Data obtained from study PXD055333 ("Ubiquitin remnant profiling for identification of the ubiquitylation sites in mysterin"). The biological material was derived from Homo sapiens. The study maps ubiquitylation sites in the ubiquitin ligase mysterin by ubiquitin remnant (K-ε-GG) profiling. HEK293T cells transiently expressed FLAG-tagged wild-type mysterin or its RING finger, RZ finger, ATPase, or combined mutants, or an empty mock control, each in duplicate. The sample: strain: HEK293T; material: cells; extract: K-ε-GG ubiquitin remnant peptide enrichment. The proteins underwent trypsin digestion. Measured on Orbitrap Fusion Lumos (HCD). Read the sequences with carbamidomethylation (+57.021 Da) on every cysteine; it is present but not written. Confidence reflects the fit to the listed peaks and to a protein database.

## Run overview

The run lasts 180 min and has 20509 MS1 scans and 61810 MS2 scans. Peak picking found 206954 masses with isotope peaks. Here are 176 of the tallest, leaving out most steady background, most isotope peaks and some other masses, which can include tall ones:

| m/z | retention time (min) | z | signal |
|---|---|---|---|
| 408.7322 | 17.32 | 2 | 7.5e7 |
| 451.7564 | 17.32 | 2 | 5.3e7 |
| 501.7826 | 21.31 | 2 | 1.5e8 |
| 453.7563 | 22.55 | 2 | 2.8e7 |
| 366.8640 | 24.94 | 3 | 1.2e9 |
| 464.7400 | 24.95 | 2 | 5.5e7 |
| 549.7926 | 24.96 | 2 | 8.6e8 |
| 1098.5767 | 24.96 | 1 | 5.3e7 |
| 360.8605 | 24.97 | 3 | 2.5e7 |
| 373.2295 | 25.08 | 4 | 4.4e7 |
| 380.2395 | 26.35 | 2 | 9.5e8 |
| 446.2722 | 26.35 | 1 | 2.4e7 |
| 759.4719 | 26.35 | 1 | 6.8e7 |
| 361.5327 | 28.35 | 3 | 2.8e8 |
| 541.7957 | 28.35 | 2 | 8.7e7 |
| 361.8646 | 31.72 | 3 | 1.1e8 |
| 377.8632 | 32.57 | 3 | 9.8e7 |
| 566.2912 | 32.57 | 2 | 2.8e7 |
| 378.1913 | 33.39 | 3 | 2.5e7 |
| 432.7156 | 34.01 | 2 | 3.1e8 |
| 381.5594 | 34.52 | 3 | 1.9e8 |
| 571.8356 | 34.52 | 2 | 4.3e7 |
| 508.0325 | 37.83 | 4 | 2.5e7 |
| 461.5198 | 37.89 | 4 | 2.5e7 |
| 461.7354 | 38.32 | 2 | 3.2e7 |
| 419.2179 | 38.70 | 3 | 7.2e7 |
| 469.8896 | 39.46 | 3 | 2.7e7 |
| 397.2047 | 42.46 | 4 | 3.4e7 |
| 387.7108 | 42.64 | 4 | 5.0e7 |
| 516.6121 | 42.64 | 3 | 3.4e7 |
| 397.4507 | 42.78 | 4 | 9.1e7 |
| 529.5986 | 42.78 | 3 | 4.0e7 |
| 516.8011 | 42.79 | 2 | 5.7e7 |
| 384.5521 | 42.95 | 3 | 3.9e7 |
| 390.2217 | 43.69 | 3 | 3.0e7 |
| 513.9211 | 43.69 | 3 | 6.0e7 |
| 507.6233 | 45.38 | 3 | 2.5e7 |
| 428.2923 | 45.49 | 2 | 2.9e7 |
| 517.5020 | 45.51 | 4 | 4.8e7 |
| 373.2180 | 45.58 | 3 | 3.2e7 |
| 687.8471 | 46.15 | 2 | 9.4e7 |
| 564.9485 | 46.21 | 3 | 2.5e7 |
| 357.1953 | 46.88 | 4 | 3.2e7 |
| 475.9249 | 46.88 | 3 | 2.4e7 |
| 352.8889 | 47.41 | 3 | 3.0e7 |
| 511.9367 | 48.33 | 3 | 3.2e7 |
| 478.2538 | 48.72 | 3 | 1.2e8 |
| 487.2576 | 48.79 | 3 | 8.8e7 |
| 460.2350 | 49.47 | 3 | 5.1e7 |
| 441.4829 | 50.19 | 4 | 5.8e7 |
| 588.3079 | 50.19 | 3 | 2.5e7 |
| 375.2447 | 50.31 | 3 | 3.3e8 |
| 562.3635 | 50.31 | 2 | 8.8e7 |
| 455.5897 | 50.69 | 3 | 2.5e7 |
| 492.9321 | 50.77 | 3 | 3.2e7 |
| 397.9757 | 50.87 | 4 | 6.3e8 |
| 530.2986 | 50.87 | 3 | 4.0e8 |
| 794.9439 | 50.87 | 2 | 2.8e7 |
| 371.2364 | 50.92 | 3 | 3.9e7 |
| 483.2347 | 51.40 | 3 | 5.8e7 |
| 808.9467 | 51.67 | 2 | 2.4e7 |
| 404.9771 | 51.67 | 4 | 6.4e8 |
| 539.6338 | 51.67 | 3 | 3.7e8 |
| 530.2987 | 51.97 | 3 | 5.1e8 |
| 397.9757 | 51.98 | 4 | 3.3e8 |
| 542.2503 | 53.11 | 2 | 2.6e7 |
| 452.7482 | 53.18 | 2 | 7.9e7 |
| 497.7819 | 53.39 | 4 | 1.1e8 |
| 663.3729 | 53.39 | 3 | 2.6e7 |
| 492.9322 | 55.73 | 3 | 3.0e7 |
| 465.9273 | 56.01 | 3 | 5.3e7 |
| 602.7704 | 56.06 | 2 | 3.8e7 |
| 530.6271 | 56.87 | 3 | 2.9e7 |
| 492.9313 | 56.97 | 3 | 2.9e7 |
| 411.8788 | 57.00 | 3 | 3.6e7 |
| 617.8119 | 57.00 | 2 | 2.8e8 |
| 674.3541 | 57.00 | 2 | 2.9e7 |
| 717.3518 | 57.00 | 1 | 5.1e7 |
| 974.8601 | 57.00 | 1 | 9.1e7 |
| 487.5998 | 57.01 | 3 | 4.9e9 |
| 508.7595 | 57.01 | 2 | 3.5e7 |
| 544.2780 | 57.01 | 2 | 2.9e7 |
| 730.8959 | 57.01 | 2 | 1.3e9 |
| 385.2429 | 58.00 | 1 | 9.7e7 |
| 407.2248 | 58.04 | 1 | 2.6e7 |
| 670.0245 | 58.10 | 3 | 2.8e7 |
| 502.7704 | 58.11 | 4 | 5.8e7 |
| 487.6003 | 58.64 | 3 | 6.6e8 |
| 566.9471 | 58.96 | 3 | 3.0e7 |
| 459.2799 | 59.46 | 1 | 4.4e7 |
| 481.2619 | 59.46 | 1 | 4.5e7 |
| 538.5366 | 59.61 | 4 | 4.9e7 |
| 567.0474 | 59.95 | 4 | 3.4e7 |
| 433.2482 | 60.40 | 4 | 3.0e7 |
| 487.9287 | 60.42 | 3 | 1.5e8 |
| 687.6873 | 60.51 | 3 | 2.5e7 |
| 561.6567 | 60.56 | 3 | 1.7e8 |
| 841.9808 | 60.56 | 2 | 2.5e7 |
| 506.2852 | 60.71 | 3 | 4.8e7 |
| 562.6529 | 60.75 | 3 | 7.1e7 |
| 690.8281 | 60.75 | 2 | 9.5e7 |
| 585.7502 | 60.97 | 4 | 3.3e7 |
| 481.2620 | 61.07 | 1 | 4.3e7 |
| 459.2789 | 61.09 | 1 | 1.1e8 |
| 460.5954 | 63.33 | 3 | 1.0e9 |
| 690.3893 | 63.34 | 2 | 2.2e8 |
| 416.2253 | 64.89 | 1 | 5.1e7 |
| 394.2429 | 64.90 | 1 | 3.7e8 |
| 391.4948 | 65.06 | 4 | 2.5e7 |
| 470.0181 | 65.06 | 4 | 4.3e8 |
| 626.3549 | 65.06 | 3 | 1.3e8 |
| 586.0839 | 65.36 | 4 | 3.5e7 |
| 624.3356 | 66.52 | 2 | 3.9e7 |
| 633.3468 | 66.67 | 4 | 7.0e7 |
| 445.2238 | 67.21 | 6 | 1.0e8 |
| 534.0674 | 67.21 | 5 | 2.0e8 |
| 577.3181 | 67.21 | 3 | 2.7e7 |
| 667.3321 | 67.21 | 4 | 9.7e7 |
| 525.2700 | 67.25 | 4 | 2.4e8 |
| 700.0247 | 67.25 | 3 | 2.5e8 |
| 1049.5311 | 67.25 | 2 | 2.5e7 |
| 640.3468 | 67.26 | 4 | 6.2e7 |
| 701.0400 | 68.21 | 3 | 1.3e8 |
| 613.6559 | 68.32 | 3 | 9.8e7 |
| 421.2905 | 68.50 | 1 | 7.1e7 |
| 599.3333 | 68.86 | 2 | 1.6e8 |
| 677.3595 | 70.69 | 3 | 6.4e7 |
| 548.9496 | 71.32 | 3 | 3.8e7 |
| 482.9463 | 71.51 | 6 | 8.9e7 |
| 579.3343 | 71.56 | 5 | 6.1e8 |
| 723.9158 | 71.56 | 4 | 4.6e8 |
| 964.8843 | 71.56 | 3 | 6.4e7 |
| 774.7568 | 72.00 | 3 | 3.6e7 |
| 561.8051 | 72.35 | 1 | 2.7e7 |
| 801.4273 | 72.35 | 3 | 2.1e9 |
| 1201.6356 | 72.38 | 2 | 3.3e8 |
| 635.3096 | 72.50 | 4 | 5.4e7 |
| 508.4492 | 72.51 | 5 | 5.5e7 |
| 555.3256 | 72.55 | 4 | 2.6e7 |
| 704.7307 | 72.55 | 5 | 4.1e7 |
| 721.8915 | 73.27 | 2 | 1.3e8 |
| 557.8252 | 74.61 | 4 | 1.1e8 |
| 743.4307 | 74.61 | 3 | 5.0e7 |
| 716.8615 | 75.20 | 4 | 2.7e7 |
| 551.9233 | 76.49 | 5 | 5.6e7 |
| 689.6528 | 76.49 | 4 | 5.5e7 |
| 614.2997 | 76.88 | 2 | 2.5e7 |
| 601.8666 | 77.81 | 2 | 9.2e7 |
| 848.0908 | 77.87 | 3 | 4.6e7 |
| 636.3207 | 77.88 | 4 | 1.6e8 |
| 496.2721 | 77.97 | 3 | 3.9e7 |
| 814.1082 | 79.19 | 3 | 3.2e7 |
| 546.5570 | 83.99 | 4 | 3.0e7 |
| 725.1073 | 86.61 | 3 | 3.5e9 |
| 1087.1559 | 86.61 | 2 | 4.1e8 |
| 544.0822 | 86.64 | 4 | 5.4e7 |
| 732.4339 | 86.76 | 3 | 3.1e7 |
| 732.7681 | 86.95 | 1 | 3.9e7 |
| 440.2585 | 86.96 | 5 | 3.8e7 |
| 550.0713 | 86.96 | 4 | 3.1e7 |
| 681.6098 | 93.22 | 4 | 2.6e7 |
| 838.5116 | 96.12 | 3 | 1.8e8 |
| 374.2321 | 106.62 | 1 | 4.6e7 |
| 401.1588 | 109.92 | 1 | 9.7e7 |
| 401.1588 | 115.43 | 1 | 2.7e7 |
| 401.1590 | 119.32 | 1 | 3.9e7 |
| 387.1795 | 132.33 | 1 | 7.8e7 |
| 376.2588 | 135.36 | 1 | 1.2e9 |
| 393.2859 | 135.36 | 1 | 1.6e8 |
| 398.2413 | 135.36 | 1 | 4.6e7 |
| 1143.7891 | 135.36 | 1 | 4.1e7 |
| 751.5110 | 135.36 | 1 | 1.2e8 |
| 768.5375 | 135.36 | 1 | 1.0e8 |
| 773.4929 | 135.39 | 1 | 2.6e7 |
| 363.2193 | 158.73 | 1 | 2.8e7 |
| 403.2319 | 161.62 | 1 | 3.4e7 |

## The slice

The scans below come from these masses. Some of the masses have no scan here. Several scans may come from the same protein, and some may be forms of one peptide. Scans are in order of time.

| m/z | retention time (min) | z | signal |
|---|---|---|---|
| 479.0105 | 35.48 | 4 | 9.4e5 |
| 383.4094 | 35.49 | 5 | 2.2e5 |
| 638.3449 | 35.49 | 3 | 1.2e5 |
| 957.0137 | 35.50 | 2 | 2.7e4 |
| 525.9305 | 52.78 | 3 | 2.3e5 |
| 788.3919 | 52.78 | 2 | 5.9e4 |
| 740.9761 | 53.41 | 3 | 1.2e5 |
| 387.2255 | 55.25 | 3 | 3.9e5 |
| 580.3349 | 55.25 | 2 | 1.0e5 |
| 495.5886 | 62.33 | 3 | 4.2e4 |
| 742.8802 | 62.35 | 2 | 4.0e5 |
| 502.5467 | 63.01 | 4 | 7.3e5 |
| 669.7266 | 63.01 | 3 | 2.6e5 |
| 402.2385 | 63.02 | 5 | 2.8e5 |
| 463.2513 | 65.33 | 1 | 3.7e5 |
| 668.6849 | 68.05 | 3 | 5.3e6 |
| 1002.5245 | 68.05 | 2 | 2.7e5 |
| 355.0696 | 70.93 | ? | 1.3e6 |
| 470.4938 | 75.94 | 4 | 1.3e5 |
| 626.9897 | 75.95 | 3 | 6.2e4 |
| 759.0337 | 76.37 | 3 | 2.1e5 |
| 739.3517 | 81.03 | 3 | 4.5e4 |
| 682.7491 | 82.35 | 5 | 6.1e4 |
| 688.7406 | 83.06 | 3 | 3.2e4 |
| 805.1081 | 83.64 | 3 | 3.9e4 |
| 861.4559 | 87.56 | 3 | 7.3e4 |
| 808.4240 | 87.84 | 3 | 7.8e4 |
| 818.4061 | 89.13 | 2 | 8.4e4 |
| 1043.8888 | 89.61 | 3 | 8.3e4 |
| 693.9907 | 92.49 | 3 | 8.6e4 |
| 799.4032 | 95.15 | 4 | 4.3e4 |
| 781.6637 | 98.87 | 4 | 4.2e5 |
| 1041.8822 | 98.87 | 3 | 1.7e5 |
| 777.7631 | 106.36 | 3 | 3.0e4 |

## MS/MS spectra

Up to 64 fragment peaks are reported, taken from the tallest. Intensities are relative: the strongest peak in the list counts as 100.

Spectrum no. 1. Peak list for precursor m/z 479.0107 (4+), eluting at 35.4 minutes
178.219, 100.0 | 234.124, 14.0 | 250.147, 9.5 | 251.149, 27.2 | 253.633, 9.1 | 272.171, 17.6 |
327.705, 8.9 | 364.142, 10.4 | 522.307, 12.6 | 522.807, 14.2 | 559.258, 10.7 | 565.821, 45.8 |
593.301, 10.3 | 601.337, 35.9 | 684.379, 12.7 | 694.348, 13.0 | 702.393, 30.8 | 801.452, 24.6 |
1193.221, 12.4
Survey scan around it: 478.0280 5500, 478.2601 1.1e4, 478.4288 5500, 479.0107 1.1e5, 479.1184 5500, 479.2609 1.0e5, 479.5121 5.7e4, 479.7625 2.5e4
Interpretation: LHATTSTASK(+114.04)VNTSKPR
ID confidence: 0.85
Protein: Zinc finger protein 280C (ZNF280C, Q8ND82)
Identified fragments: {"b2": 251.149, "y2": 272.171, "y8²⁺": 522.307, "y8²⁺ 13C": 522.807, "y9²⁺": 565.821, "b6-H2O": 593.301, "y10²⁺": 601.337, "y6-H2O": 684.379, "b7-H2O": 694.348, "y6": 702.393, "y7": 801.452}

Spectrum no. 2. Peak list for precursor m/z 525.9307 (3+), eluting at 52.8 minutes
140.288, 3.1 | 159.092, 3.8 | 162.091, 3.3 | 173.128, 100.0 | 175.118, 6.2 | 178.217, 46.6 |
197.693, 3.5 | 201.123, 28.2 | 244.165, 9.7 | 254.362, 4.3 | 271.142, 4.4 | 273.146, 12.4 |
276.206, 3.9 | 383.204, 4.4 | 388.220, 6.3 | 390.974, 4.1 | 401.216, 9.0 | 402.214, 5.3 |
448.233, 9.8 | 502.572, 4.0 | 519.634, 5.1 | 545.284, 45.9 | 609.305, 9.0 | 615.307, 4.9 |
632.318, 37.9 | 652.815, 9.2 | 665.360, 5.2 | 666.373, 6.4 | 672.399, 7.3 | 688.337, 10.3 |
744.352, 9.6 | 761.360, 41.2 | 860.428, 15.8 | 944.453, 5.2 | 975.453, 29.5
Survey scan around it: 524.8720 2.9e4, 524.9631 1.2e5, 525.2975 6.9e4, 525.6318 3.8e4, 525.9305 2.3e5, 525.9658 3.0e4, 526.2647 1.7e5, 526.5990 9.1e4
Interpretation: SLASK(+114.04)DVESPSWR
ID confidence: 0.99
Protein: Unconventional myosin-Ic (MYO1C, O00159)
Identified fragments: {"imm W": 159.092, "a2": 173.128, "y1": 175.118, "b2": 201.123, "a3": 244.165, "y4²⁺": 273.146, "int ASK(+114.04)-H2O": 383.204, "int ASK(+114.04)": 401.216, "y3": 448.233, "y4": 545.284, "y9²⁺": 609.305, "y5": 632.318, "y10²⁺": 652.815, "y11²⁺": 688.337, "y6": 761.360, "y7": 860.428, "y8": 975.453}

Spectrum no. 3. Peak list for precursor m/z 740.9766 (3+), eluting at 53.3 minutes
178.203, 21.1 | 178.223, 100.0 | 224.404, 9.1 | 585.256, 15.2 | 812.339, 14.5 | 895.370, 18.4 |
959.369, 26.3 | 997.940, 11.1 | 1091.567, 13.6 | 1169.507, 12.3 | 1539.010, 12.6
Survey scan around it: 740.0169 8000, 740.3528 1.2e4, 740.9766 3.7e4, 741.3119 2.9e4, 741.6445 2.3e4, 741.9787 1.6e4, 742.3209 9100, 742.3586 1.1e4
Interpretation: ETMCSSK(+114.04)NPIM(+15.99)SQCFDR
ID confidence: 0.60
Protein: Unconventional myosin-Ic (MYO1C, O00159), if the peptide is right
Identified fragments: {"y9²⁺": 585.256, "y6": 812.339, "y7-CH4SO": 895.370, "y7": 959.369, "y9": 1169.507}

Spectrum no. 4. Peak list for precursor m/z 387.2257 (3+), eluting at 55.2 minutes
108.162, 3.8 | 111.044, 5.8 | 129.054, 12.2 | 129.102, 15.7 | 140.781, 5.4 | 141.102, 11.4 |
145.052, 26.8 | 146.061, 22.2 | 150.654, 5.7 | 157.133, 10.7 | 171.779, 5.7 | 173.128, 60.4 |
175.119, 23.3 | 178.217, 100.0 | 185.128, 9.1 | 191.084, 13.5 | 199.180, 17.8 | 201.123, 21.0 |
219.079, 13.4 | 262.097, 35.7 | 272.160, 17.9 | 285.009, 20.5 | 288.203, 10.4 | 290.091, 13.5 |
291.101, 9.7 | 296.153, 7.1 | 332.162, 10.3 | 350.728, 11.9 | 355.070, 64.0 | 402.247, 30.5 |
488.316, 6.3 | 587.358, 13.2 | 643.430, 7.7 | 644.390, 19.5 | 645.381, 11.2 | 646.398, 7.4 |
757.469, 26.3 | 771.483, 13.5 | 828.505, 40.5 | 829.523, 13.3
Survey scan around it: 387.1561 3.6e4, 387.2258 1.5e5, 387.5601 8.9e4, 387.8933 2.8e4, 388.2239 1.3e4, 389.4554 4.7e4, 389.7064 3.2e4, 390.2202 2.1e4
Interpretation: MSLALK(+114.04)NIR
ID confidence: 0.99
Protein: Zinc finger protein 280C (ZNF280C, Q8ND82)
Identified fragments: {"y1": 175.119, "a2": 191.084, "b2": 219.079, "int SLA": 272.160, "y2": 288.203, "b3": 332.162, "y3": 402.247, "y4": 644.390, "y5": 757.469, "y6": 828.505}

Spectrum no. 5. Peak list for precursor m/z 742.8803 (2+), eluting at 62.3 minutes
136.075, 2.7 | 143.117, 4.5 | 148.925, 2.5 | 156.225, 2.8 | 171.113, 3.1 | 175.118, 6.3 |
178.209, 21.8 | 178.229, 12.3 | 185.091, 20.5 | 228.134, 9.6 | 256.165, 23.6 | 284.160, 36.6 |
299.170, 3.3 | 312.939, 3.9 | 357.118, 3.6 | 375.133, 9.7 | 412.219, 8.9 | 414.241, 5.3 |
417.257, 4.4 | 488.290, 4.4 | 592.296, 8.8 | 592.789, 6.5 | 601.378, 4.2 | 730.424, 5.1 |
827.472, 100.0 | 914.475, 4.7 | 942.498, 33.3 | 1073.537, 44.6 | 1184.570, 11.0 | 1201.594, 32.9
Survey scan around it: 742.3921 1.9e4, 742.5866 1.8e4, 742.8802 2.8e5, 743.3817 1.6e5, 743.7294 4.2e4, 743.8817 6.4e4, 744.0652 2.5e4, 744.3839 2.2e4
Interpretation: (+42.01)-AAVQMDPELAK(+114.04)R
ID confidence: 0.99
Protein: Protein AAR2 homolog (AAR2, Q9Y312)
Identified fragments: {"int AV-CO": 143.117, "int AV": 171.113, "y1": 175.118, "b2": 185.091, "int VQ": 228.134, "a3": 256.165, "b3": 284.160, "int AVQ": 299.170, "int QMD": 375.133, "b4": 412.219, "y6²⁺": 414.241, "y2": 417.257, "y3": 488.290, "y9-H2O²⁺": 592.296, "y9-NH3²⁺": 592.789, "y4": 601.378, "y5": 730.424, "y6": 827.472, "y7": 942.498, "y8": 1073.537, "y9-NH3": 1184.570, "y9": 1201.594}

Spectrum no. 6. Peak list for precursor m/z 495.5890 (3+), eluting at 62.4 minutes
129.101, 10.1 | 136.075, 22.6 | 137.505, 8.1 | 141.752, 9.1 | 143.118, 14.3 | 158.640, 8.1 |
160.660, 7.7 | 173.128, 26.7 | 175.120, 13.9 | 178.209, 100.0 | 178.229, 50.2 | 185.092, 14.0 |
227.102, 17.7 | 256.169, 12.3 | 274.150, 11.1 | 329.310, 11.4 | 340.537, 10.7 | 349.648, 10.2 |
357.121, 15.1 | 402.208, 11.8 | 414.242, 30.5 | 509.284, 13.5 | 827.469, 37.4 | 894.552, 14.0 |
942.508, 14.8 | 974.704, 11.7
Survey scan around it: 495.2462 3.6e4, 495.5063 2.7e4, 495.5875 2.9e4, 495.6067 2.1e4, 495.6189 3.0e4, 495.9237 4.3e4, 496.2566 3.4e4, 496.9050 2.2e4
The same neutral mass as scan 5, at another charge and at about the same time. Recurring here: scan 5's b2, y1, y6, y6²⁺ and y7.
Interpretation: (+42.01)-AAVQMDPELAK(+114.04)R
ID confidence: 0.90
Protein: Protein AAR2 homolog (AAR2, Q9Y312)
Identified fragments: {"y1": 175.120, "b2": 185.092, "a3": 256.169, "y6²⁺": 414.242, "y6": 827.469, "y7": 942.508}

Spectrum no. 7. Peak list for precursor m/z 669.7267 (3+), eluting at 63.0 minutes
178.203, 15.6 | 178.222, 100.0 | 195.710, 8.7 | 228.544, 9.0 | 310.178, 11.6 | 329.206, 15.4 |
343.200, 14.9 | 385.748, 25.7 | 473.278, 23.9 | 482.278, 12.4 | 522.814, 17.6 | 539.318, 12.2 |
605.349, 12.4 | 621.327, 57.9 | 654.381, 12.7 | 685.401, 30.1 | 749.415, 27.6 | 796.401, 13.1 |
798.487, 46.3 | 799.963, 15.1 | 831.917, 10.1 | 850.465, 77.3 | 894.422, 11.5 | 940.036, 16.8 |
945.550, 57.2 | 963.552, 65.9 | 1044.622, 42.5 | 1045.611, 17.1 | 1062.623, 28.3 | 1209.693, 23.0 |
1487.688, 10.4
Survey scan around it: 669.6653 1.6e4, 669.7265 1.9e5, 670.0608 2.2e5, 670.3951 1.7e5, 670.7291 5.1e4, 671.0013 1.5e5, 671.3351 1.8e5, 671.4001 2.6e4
Interpretation: KSK(+114.04)NILFVITKPDVYK
ID confidence: 0.90
Alternative assignments: K(+114.04)SKNILFVITKPDVYK - 0.05
Protein: Nascent polypeptide-associated complex subunit alpha (NACA, Q13765) (or a close relative)
Identified fragments (best match): {"y2": 310.178, "b5²⁺": 343.200, "b7²⁺": 473.278, "y8²⁺": 482.278, "b8²⁺": 522.814, "y10²⁺": 605.349, "y5": 621.327, "b5": 685.401, "y6": 749.415, "b6": 798.487, "b13²⁺": 799.963, "y7": 850.465, "y15²⁺": 940.036, "b7": 945.550, "y8": 963.552, "b8": 1044.622, "y9-NH3": 1045.611, "y9": 1062.623, "y10": 1209.693}

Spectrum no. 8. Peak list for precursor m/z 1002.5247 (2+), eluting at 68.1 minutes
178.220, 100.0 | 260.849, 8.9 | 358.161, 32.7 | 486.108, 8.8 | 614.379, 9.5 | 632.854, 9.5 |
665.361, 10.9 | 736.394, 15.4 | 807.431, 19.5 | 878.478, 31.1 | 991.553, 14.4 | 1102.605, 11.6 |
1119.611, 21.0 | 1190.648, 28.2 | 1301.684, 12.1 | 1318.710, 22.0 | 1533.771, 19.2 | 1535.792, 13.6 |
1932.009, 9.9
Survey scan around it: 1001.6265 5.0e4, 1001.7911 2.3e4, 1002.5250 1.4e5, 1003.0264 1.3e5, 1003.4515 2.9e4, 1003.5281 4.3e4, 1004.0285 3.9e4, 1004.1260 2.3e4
Interpretation: IEDLSQQAQLAAAEK(+114.04)FK
ID confidence: 0.99
Protein: Nascent polypeptide-associated complex subunit alpha (NACA, Q13765)
Identified fragments: {"b3": 358.161, "y4": 665.361, "y5": 736.394, "y6": 807.431, "y7": 878.478, "y8": 991.553, "y9": 1119.611, "y10": 1190.648, "y11-NH3": 1301.684, "y11": 1318.710}

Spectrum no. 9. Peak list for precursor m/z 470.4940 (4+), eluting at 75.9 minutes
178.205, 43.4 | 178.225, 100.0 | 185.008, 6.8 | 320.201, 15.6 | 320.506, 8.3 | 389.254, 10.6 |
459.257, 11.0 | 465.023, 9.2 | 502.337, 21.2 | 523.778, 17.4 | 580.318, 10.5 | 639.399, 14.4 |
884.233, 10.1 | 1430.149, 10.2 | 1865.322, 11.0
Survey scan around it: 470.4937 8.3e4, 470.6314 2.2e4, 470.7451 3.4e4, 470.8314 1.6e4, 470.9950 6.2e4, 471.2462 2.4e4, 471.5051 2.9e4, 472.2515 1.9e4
Interpretation: QYADK(+114.04)LEFMHILTR
ID confidence: 0.90
Protein: Caspase-3 (CASP3, P42574)
Identified fragments: {"y5²⁺": 320.201, "y3": 389.254, "y7²⁺": 459.257, "y4": 502.337, "y8²⁺": 523.778, "y9²⁺": 580.318, "y5": 639.399}

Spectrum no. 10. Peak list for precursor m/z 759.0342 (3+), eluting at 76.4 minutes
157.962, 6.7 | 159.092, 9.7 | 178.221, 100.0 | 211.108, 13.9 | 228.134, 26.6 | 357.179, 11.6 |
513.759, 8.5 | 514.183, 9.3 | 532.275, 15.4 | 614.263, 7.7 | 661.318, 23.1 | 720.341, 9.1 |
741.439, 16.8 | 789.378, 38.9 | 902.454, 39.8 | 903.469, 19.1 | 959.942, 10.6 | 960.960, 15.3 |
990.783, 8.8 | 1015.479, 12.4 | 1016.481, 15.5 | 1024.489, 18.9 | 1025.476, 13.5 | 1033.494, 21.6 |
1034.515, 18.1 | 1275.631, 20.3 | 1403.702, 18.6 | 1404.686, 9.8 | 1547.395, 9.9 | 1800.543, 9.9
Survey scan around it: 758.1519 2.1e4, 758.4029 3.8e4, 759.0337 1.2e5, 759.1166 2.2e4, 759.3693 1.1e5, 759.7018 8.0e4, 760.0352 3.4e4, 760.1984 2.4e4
Interpretation: VQESADELQK(+114.04)MLQEDELR
ID confidence: 0.99
Protein: ADP-ribosylation factor 5 (ARF5, P84085)
Identified fragments: {"b2-NH3": 211.108, "b2": 228.134, "b3": 357.179, "y4": 532.275, "y5": 661.318, "y6": 789.378, "y7": 902.454, "y8-NH3": 1016.481, "y16²⁺": 1024.489, "y8": 1033.494, "y9": 1275.631, "y10": 1403.702}

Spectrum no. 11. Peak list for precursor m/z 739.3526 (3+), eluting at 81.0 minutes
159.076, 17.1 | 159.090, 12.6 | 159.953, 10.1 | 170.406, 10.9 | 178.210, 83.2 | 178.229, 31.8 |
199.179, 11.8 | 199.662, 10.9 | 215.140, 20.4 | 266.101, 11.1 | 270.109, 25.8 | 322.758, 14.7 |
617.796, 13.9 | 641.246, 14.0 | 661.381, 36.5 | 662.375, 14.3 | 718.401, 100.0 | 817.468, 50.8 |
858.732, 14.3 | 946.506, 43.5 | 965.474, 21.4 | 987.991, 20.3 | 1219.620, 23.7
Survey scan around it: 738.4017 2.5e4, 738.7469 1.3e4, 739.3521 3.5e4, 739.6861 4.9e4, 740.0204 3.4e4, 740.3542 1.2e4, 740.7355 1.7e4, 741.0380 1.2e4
Interpretation: GTEFGIDYNSWEVGPK(+114.04)FR
ID confidence: 0.90
Protein: Protein AAR2 homolog (AAR2, Q9Y312)
Identified fragments: {"b2": 159.076, "imm W": 159.090, "b3-H2O": 270.109, "y4": 661.381, "y5": 718.401, "y6": 817.468, "y7": 946.506, "y9": 1219.620}

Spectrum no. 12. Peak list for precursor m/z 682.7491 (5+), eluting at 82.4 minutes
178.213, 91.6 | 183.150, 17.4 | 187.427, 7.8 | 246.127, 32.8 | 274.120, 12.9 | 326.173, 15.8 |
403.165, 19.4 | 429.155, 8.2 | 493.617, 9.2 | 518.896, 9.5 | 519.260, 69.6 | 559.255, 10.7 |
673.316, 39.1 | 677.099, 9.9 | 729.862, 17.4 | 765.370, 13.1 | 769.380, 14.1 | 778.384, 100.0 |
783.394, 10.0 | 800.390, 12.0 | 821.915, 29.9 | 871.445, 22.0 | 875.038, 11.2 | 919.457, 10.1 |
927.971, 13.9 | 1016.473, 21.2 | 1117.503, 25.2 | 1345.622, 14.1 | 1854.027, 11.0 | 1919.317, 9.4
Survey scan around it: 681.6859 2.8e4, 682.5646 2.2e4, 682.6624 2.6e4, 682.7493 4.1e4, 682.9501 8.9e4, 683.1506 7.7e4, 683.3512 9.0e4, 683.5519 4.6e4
Interpretation: CLEN(+0.98)GNLK(+114.04)EKDILVLPLDLTDTGSHEAATK
ID confidence: 0.70
Alternative assignments: CLENGN(+0.98)LK(+114.04)EKDILVLPLDLTDTGSHEAATK - 0.20
Protein: Dehydrogenase/reductase SDR family member 7 (DHRS7, Q9Y394)
Identified fragments (best match): {"a2": 246.127, "b2": 274.120, "int PLD": 326.173, "b3": 403.165, "y15³⁺": 519.260, "y11²⁺": 559.255, "y13²⁺": 673.316, "y14²⁺": 729.862, "b12²⁺": 765.370, "y15-H2O²⁺": 769.380, "y15²⁺": 778.384, "y8": 800.390, "b13²⁺": 821.915, "b14²⁺": 871.445, "b15-NH3²⁺": 919.457, "b15²⁺": 927.971, "y10": 1016.473, "y11": 1117.503, "y13": 1345.622}

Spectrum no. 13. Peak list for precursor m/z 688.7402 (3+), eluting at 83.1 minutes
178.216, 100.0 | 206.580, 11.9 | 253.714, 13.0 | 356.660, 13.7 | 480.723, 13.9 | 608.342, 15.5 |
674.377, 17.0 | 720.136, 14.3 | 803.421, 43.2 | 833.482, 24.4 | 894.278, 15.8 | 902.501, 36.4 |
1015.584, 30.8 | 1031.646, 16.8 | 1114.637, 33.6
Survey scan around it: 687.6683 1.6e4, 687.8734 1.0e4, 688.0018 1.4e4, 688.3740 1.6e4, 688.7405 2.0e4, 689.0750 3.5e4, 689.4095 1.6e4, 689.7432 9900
Interpretation: QLLLTPNAVVIVEDAK(+114.04)VK
ID confidence: 0.80
Alternative assignments: QLLLTPNAVVIVEDAKVK(+114.04) - 0.05
Protein: Unconventional myosin-Ic (MYO1C, O00159)
Identified fragments (best match): {"y5": 674.377, "y6": 803.421, "b8-H2O": 833.482, "y7": 902.501, "y8": 1015.584, "y9": 1114.637}

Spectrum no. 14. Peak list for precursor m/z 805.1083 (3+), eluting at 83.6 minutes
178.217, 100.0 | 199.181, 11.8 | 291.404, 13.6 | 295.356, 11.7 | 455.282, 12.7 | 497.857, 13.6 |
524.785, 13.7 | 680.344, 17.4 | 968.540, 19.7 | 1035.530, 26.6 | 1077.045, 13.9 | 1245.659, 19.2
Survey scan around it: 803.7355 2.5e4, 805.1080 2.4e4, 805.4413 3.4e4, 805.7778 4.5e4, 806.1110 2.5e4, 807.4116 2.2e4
Interpretation: IIAK(+114.04)GEELLSPLNLEQAAYAR
ID confidence: 0.60
Protein: Unconventional myosin-Ic (MYO1C, O00159), if the peptide is right
Identified fragments: {"a2": 199.181, "b8": 968.540, "y9": 1035.530, "y11": 1245.659}

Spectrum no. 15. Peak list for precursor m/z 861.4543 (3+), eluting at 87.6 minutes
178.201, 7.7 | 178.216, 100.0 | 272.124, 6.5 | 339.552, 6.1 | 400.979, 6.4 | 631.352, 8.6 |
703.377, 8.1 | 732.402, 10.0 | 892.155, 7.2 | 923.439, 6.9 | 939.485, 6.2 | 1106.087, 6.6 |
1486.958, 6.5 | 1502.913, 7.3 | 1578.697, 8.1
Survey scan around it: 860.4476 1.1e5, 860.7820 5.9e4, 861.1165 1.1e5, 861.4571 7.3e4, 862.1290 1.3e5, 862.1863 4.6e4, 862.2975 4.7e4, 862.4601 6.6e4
Interpretation: GDVVLQSDHVIETLTK(+114.04)TALSANR at M+1
ID confidence: 0.50
Alternative assignments: GDVVLQ(+0.98)SDHVIETLTK(+114.04)TALSANR - 0.10
Protein: Unconventional myosin-Ic (MYO1C, O00159), if the peptide is right
Identified fragments (best match): {"b3": 272.124, "y6": 631.352, "y7": 732.402, "y19²⁺": 1106.087}

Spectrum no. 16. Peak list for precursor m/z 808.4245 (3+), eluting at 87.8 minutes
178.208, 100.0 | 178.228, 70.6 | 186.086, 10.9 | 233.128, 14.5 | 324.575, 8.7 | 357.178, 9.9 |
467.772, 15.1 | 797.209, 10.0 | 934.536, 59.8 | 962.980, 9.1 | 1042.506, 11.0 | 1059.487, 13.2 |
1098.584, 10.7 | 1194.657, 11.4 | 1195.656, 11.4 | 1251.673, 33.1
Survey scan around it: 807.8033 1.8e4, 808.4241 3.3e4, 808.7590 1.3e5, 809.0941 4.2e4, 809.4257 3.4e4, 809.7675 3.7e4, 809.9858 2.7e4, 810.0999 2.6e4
Interpretation: ANLQELDQFLGPYPYATLK(+114.04)K
ID confidence: 0.55
Alternative assignments: ANLQELDQFLGPYPYATLKK(+114.04) - 0.05
Protein: Protein AAR2 homolog (AAR2, Q9Y312), if the peptide is right
Identified fragments (best match): {"b2": 186.086, "int LDQ": 357.178, "y7²⁺": 467.772, "y7": 934.536, "y9": 1194.657, "y9 13C": 1195.656, "y10": 1251.673}

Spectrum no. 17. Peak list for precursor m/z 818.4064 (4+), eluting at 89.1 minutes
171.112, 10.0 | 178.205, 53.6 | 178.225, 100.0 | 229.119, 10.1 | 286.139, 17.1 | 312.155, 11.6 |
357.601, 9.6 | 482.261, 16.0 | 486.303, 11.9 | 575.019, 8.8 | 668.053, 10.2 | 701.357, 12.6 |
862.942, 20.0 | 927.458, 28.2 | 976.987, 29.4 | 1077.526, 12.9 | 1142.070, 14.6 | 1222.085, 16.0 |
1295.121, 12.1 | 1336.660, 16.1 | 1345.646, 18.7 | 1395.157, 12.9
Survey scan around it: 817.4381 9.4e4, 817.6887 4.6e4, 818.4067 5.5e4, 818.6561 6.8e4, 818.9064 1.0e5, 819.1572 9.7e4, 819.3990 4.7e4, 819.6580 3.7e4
Interpretation: VADPVVTFCETVVETSSLK(+114.04)CFAETPNKK
ID confidence: 0.85
Alternative assignments: VADPVVTFCETVVETSSLKCFAETPNK(+114.04)K - 0.05
Protein: 116 kDa U5 small nuclear ribonucleoprotein component (EFTUD2, Q15029)
Identified fragments (best match): {"b2": 171.112, "int VE": 229.119, "b3": 286.139, "int DPV": 312.155, "b5": 482.261, "y4": 486.303, "y14²⁺": 862.942, "y15²⁺": 927.458, "y16²⁺": 976.987, "y21²⁺": 1295.121, "y10": 1336.660, "y22²⁺": 1345.646, "y23²⁺": 1395.157}

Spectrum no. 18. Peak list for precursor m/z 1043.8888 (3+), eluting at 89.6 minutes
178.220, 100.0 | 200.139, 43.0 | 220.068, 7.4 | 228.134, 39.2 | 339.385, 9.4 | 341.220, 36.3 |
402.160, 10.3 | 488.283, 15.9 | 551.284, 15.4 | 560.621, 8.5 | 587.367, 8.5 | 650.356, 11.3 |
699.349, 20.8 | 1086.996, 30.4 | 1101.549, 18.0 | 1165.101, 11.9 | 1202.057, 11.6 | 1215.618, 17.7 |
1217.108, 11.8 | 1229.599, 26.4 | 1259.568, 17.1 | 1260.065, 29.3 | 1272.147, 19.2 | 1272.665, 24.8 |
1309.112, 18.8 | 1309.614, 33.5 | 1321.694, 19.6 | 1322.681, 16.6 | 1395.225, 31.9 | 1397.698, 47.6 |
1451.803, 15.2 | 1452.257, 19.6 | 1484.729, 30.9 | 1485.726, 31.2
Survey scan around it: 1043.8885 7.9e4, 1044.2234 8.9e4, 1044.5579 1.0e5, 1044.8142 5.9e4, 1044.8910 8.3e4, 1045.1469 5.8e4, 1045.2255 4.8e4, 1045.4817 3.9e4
Interpretation: NILFVITK(+114.04)PDVYKSPASDTYIVFGEAK
ID confidence: 0.55
Alternative assignments: NILFVITKPDVYK(+114.04)SPASDTYIVFGEAK - 0.35
Protein: Nascent polypeptide-associated complex subunit alpha (NACA, Q13765)
Identified fragments (best match): {"a2": 200.139, "b2": 228.134, "b3": 341.220, "b4": 488.283, "y5": 551.284, "y6": 650.356, "y13²⁺": 699.349, "y20²⁺": 1165.101, "y21²⁺": 1215.618, "y11": 1229.599, "y22²⁺": 1272.147, "y23²⁺": 1321.694, "y24²⁺": 1395.225, "y13": 1397.698, "y14": 1484.729, "y14 13C": 1485.726}

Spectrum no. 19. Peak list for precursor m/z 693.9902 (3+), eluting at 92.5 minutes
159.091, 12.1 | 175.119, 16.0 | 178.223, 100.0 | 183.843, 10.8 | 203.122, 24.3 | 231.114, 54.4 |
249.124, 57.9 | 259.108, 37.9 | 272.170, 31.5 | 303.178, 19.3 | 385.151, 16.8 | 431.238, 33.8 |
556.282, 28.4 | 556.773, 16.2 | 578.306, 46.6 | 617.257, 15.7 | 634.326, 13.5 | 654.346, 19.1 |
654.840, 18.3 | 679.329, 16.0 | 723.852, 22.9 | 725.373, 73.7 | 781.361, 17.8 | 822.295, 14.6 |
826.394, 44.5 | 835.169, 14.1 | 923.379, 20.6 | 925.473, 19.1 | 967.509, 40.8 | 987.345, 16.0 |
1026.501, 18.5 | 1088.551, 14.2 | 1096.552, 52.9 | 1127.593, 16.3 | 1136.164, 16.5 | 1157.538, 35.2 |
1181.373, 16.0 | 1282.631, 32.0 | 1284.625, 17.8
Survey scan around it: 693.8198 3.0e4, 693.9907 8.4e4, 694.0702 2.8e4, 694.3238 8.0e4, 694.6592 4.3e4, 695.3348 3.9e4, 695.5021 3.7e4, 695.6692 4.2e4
Interpretation: EFGSVDYWEK(+114.04)FFQQR
ID confidence: 0.99
Protein: eEF1A lysine and N-terminal methyltransferase (METTL13, Q8N6R0)
Identified fragments: {"imm W": 159.091, "y1": 175.119, "a2": 249.124, "b2-H2O": 259.108, "y2": 303.178, "y3": 431.238, "y4": 578.306, "b6-H2O": 617.257, "y5": 725.373, "y6": 967.509, "y7": 1096.552, "y8": 1282.631}

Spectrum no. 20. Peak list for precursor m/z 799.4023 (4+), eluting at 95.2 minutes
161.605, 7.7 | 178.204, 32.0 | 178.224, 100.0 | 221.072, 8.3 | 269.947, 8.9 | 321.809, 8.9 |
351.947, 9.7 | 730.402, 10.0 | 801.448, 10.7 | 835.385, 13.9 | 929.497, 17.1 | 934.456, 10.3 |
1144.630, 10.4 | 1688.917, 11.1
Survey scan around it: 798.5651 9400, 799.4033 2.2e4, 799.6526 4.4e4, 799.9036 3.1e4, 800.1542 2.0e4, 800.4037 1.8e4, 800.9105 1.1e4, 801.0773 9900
Interpretation: SPASDTYIVFGEAK(+114.04)IEDLSQQAQLAAAEK
ID confidence: 0.60
Protein: Nascent polypeptide-associated complex subunit alpha (NACA, Q13765), if the peptide is right
Identified fragments: {"y7": 730.402, "y8": 801.448, "b8": 835.385, "y9": 929.497, "b9": 934.456}

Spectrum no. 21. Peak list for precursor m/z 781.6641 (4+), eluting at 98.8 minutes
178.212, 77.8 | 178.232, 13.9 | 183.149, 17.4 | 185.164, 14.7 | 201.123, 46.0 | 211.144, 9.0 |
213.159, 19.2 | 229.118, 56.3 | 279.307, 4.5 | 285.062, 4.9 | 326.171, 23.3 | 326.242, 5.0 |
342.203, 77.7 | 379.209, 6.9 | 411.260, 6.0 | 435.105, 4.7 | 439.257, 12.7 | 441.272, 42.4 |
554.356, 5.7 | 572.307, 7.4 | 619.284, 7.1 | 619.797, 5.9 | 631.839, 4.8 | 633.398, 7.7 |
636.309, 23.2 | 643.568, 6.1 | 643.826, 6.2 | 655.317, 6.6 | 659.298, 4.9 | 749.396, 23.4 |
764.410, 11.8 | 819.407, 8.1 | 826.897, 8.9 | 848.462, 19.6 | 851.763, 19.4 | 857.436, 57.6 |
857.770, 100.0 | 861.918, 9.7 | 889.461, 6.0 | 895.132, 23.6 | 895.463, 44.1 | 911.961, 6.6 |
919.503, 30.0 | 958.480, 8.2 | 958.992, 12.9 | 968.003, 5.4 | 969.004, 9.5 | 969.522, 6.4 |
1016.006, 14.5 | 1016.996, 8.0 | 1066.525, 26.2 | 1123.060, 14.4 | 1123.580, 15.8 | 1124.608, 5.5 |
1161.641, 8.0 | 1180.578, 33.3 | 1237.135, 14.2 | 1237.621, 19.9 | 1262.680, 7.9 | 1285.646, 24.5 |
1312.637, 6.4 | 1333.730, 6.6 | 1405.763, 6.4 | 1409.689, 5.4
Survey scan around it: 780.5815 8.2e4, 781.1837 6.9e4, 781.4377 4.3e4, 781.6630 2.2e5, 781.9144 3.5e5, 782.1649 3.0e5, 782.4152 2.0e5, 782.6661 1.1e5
Interpretation: DILVLPLDLTDTGSHEAATK(+114.04)AVLQEFGR
ID confidence: 0.99
Protein: Dehydrogenase/reductase SDR family member 7 (DHRS7, Q9Y394)
Identified fragments: {"int LP-CO": 183.149, "int LV-CO": 185.164, "a2": 201.123, "int LP": 211.144, "int LV": 213.159, "b2": 229.118, "int PLD": 326.171, "int ILV": 326.242, "b3": 342.203, "y3": 379.209, "int LPLD": 439.257, "b4": 441.272, "b5": 554.356, "y5-NH3": 619.284, "y10²⁺": 631.839, "b6-H2O": 633.398, "y5": 636.309, "y6": 749.396, "y7": 848.462, "y23³⁺": 857.436, "y23³⁺ 13C": 857.770, "y24³⁺": 895.132, "y24³⁺ 13C": 895.463, "y8": 919.503, "y17²⁺": 958.480, "y18²⁺": 1016.006, "y19²⁺": 1066.525, "y20²⁺": 1123.060, "y9": 1161.641, "y21²⁺": 1180.578, "y22²⁺": 1237.135, "y10": 1262.680, "y23²⁺": 1285.646, "y11": 1333.730}

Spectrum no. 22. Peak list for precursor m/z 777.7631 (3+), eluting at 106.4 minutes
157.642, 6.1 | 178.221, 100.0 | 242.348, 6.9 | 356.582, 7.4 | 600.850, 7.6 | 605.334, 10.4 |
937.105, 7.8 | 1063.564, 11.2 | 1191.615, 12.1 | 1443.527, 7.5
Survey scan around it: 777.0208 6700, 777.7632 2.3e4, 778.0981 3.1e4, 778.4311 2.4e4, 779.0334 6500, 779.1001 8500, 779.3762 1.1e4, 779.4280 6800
Interpretation: MSLLQLVEILQSK(+114.04)EPAYVR
ID confidence: 0.60
Protein: Unconventional myosin-Ic (MYO1C, O00159), if the peptide is right
Identified fragments: {"y5": 605.334, "y8": 1063.564, "y9": 1191.615}

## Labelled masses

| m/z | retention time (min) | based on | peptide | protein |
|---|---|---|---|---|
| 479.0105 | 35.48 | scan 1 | LHATTSTASK(+114.04)VNTSKPR | ZNF280C |
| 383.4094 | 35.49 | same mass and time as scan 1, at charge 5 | LHATTSTASK(+114.04)VNTSKPR | ZNF280C |
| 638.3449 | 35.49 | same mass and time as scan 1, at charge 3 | LHATTSTASK(+114.04)VNTSKPR | ZNF280C |
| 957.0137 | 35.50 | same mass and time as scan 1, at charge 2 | LHATTSTASK(+114.04)VNTSKPR | ZNF280C |
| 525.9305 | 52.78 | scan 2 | SLASK(+114.04)DVESPSWR | MYO1C |
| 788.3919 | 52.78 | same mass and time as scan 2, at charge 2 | SLASK(+114.04)DVESPSWR | MYO1C |
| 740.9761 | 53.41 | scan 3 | ETMCSSK(+114.04)NPIM(+15.99)SQCFDR (uncertain) | MYO1C, if the peptide is right |
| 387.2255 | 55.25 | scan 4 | MSLALK(+114.04)NIR | ZNF280C |
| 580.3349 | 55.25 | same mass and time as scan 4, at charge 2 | MSLALK(+114.04)NIR | ZNF280C |
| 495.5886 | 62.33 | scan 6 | (+42.01)-AAVQMDPELAK(+114.04)R | AAR2 |
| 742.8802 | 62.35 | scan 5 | (+42.01)-AAVQMDPELAK(+114.04)R | AAR2 |
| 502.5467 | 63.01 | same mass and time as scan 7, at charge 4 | KSK(+114.04)NILFVITKPDVYK (site uncertain) | NACA (or a close relative) |
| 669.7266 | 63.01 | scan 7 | KSK(+114.04)NILFVITKPDVYK (site uncertain) | NACA (or a close relative) |
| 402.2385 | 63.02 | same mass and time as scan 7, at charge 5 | KSK(+114.04)NILFVITKPDVYK (site uncertain) | NACA (or a close relative) |
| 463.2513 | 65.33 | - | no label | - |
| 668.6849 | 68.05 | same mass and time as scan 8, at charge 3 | IEDLSQQAQLAAAEK(+114.04)FK | NACA |
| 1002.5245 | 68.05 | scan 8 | IEDLSQQAQLAAAEK(+114.04)FK | NACA |
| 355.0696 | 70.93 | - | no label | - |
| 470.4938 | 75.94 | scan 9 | QYADK(+114.04)LEFMHILTR | CASP3 |
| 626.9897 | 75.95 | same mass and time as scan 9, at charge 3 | QYADK(+114.04)LEFMHILTR | CASP3 |
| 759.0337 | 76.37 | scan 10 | VQESADELQK(+114.04)MLQEDELR | ARF5 |
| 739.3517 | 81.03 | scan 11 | GTEFGIDYNSWEVGPK(+114.04)FR | AAR2 |
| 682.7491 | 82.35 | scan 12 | CLEN(+0.98)GNLK(+114.04)EKDILVLPLDLTDTGSHEAATK (uncertain) | DHRS7 |
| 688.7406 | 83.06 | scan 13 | QLLLTPNAVVIVEDAK(+114.04)VK (site uncertain) | MYO1C |
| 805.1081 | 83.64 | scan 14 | IIAK(+114.04)GEELLSPLNLEQAAYAR (uncertain) | MYO1C, if the peptide is right |
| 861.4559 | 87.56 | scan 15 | GDVVLQSDHVIETLTK(+114.04)TALSANR at M+1 (only a guess) | MYO1C, if the peptide is right |
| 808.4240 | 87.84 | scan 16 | ANLQELDQFLGPYPYATLK(+114.04)K (uncertain) | AAR2, if the peptide is right |
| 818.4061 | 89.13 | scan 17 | VADPVVTFCETVVETSSLK(+114.04)CFAETPNKK (site uncertain) | EFTUD2 |
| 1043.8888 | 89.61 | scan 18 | NILFVITK(+114.04)PDVYKSPASDTYIVFGEAK (site uncertain) | NACA |
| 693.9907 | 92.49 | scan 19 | EFGSVDYWEK(+114.04)FFQQR | METTL13 |
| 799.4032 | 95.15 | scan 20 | SPASDTYIVFGEAK(+114.04)IEDLSQQAQLAAAEK (uncertain) | NACA, if the peptide is right |
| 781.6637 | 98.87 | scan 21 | DILVLPLDLTDTGSHEAATK(+114.04)AVLQEFGR | DHRS7 |
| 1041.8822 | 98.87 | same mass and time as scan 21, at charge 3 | DILVLPLDLTDTGSHEAATK(+114.04)AVLQEFGR | DHRS7 |
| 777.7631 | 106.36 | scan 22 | MSLLQLVEILQSK(+114.04)EPAYVR (uncertain) | MYO1C, if the peptide is right |

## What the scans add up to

- Scans 1 and 4: 2 peptides of Zinc finger protein 280C (ZNF280C, Q8ND82). These scans cover residues 565-581 and 605-613 of its 737 residues.
- Scans 2 and 13: 2 peptides of Unconventional myosin-Ic (MYO1C, O00159). These scans cover residues 400-412 and 939-956 of its 1063 residues. Scans 3, 14, 15 and 22 may belong here too.
- Scans 5, 6 and 11: 2 peptides of Protein AAR2 homolog (AAR2, Q9Y312). These scans cover residues 2-13 and 29-46 of its 384 residues. Scan 16 may belong here too.
- Scans 7, 8 and 18: 3 peptides of Nascent polypeptide-associated complex subunit alpha (NACA, Q13765). These scans cover residues 98-144 of its 215 residues. 1 of the peptides could also come from a close relative. Scan 20 may belong here too.
- Scans 12 and 21: 2 peptides of Dehydrogenase/reductase SDR family member 7 (DHRS7, Q9Y394). These scans cover residues 94-131 of its 339 residues.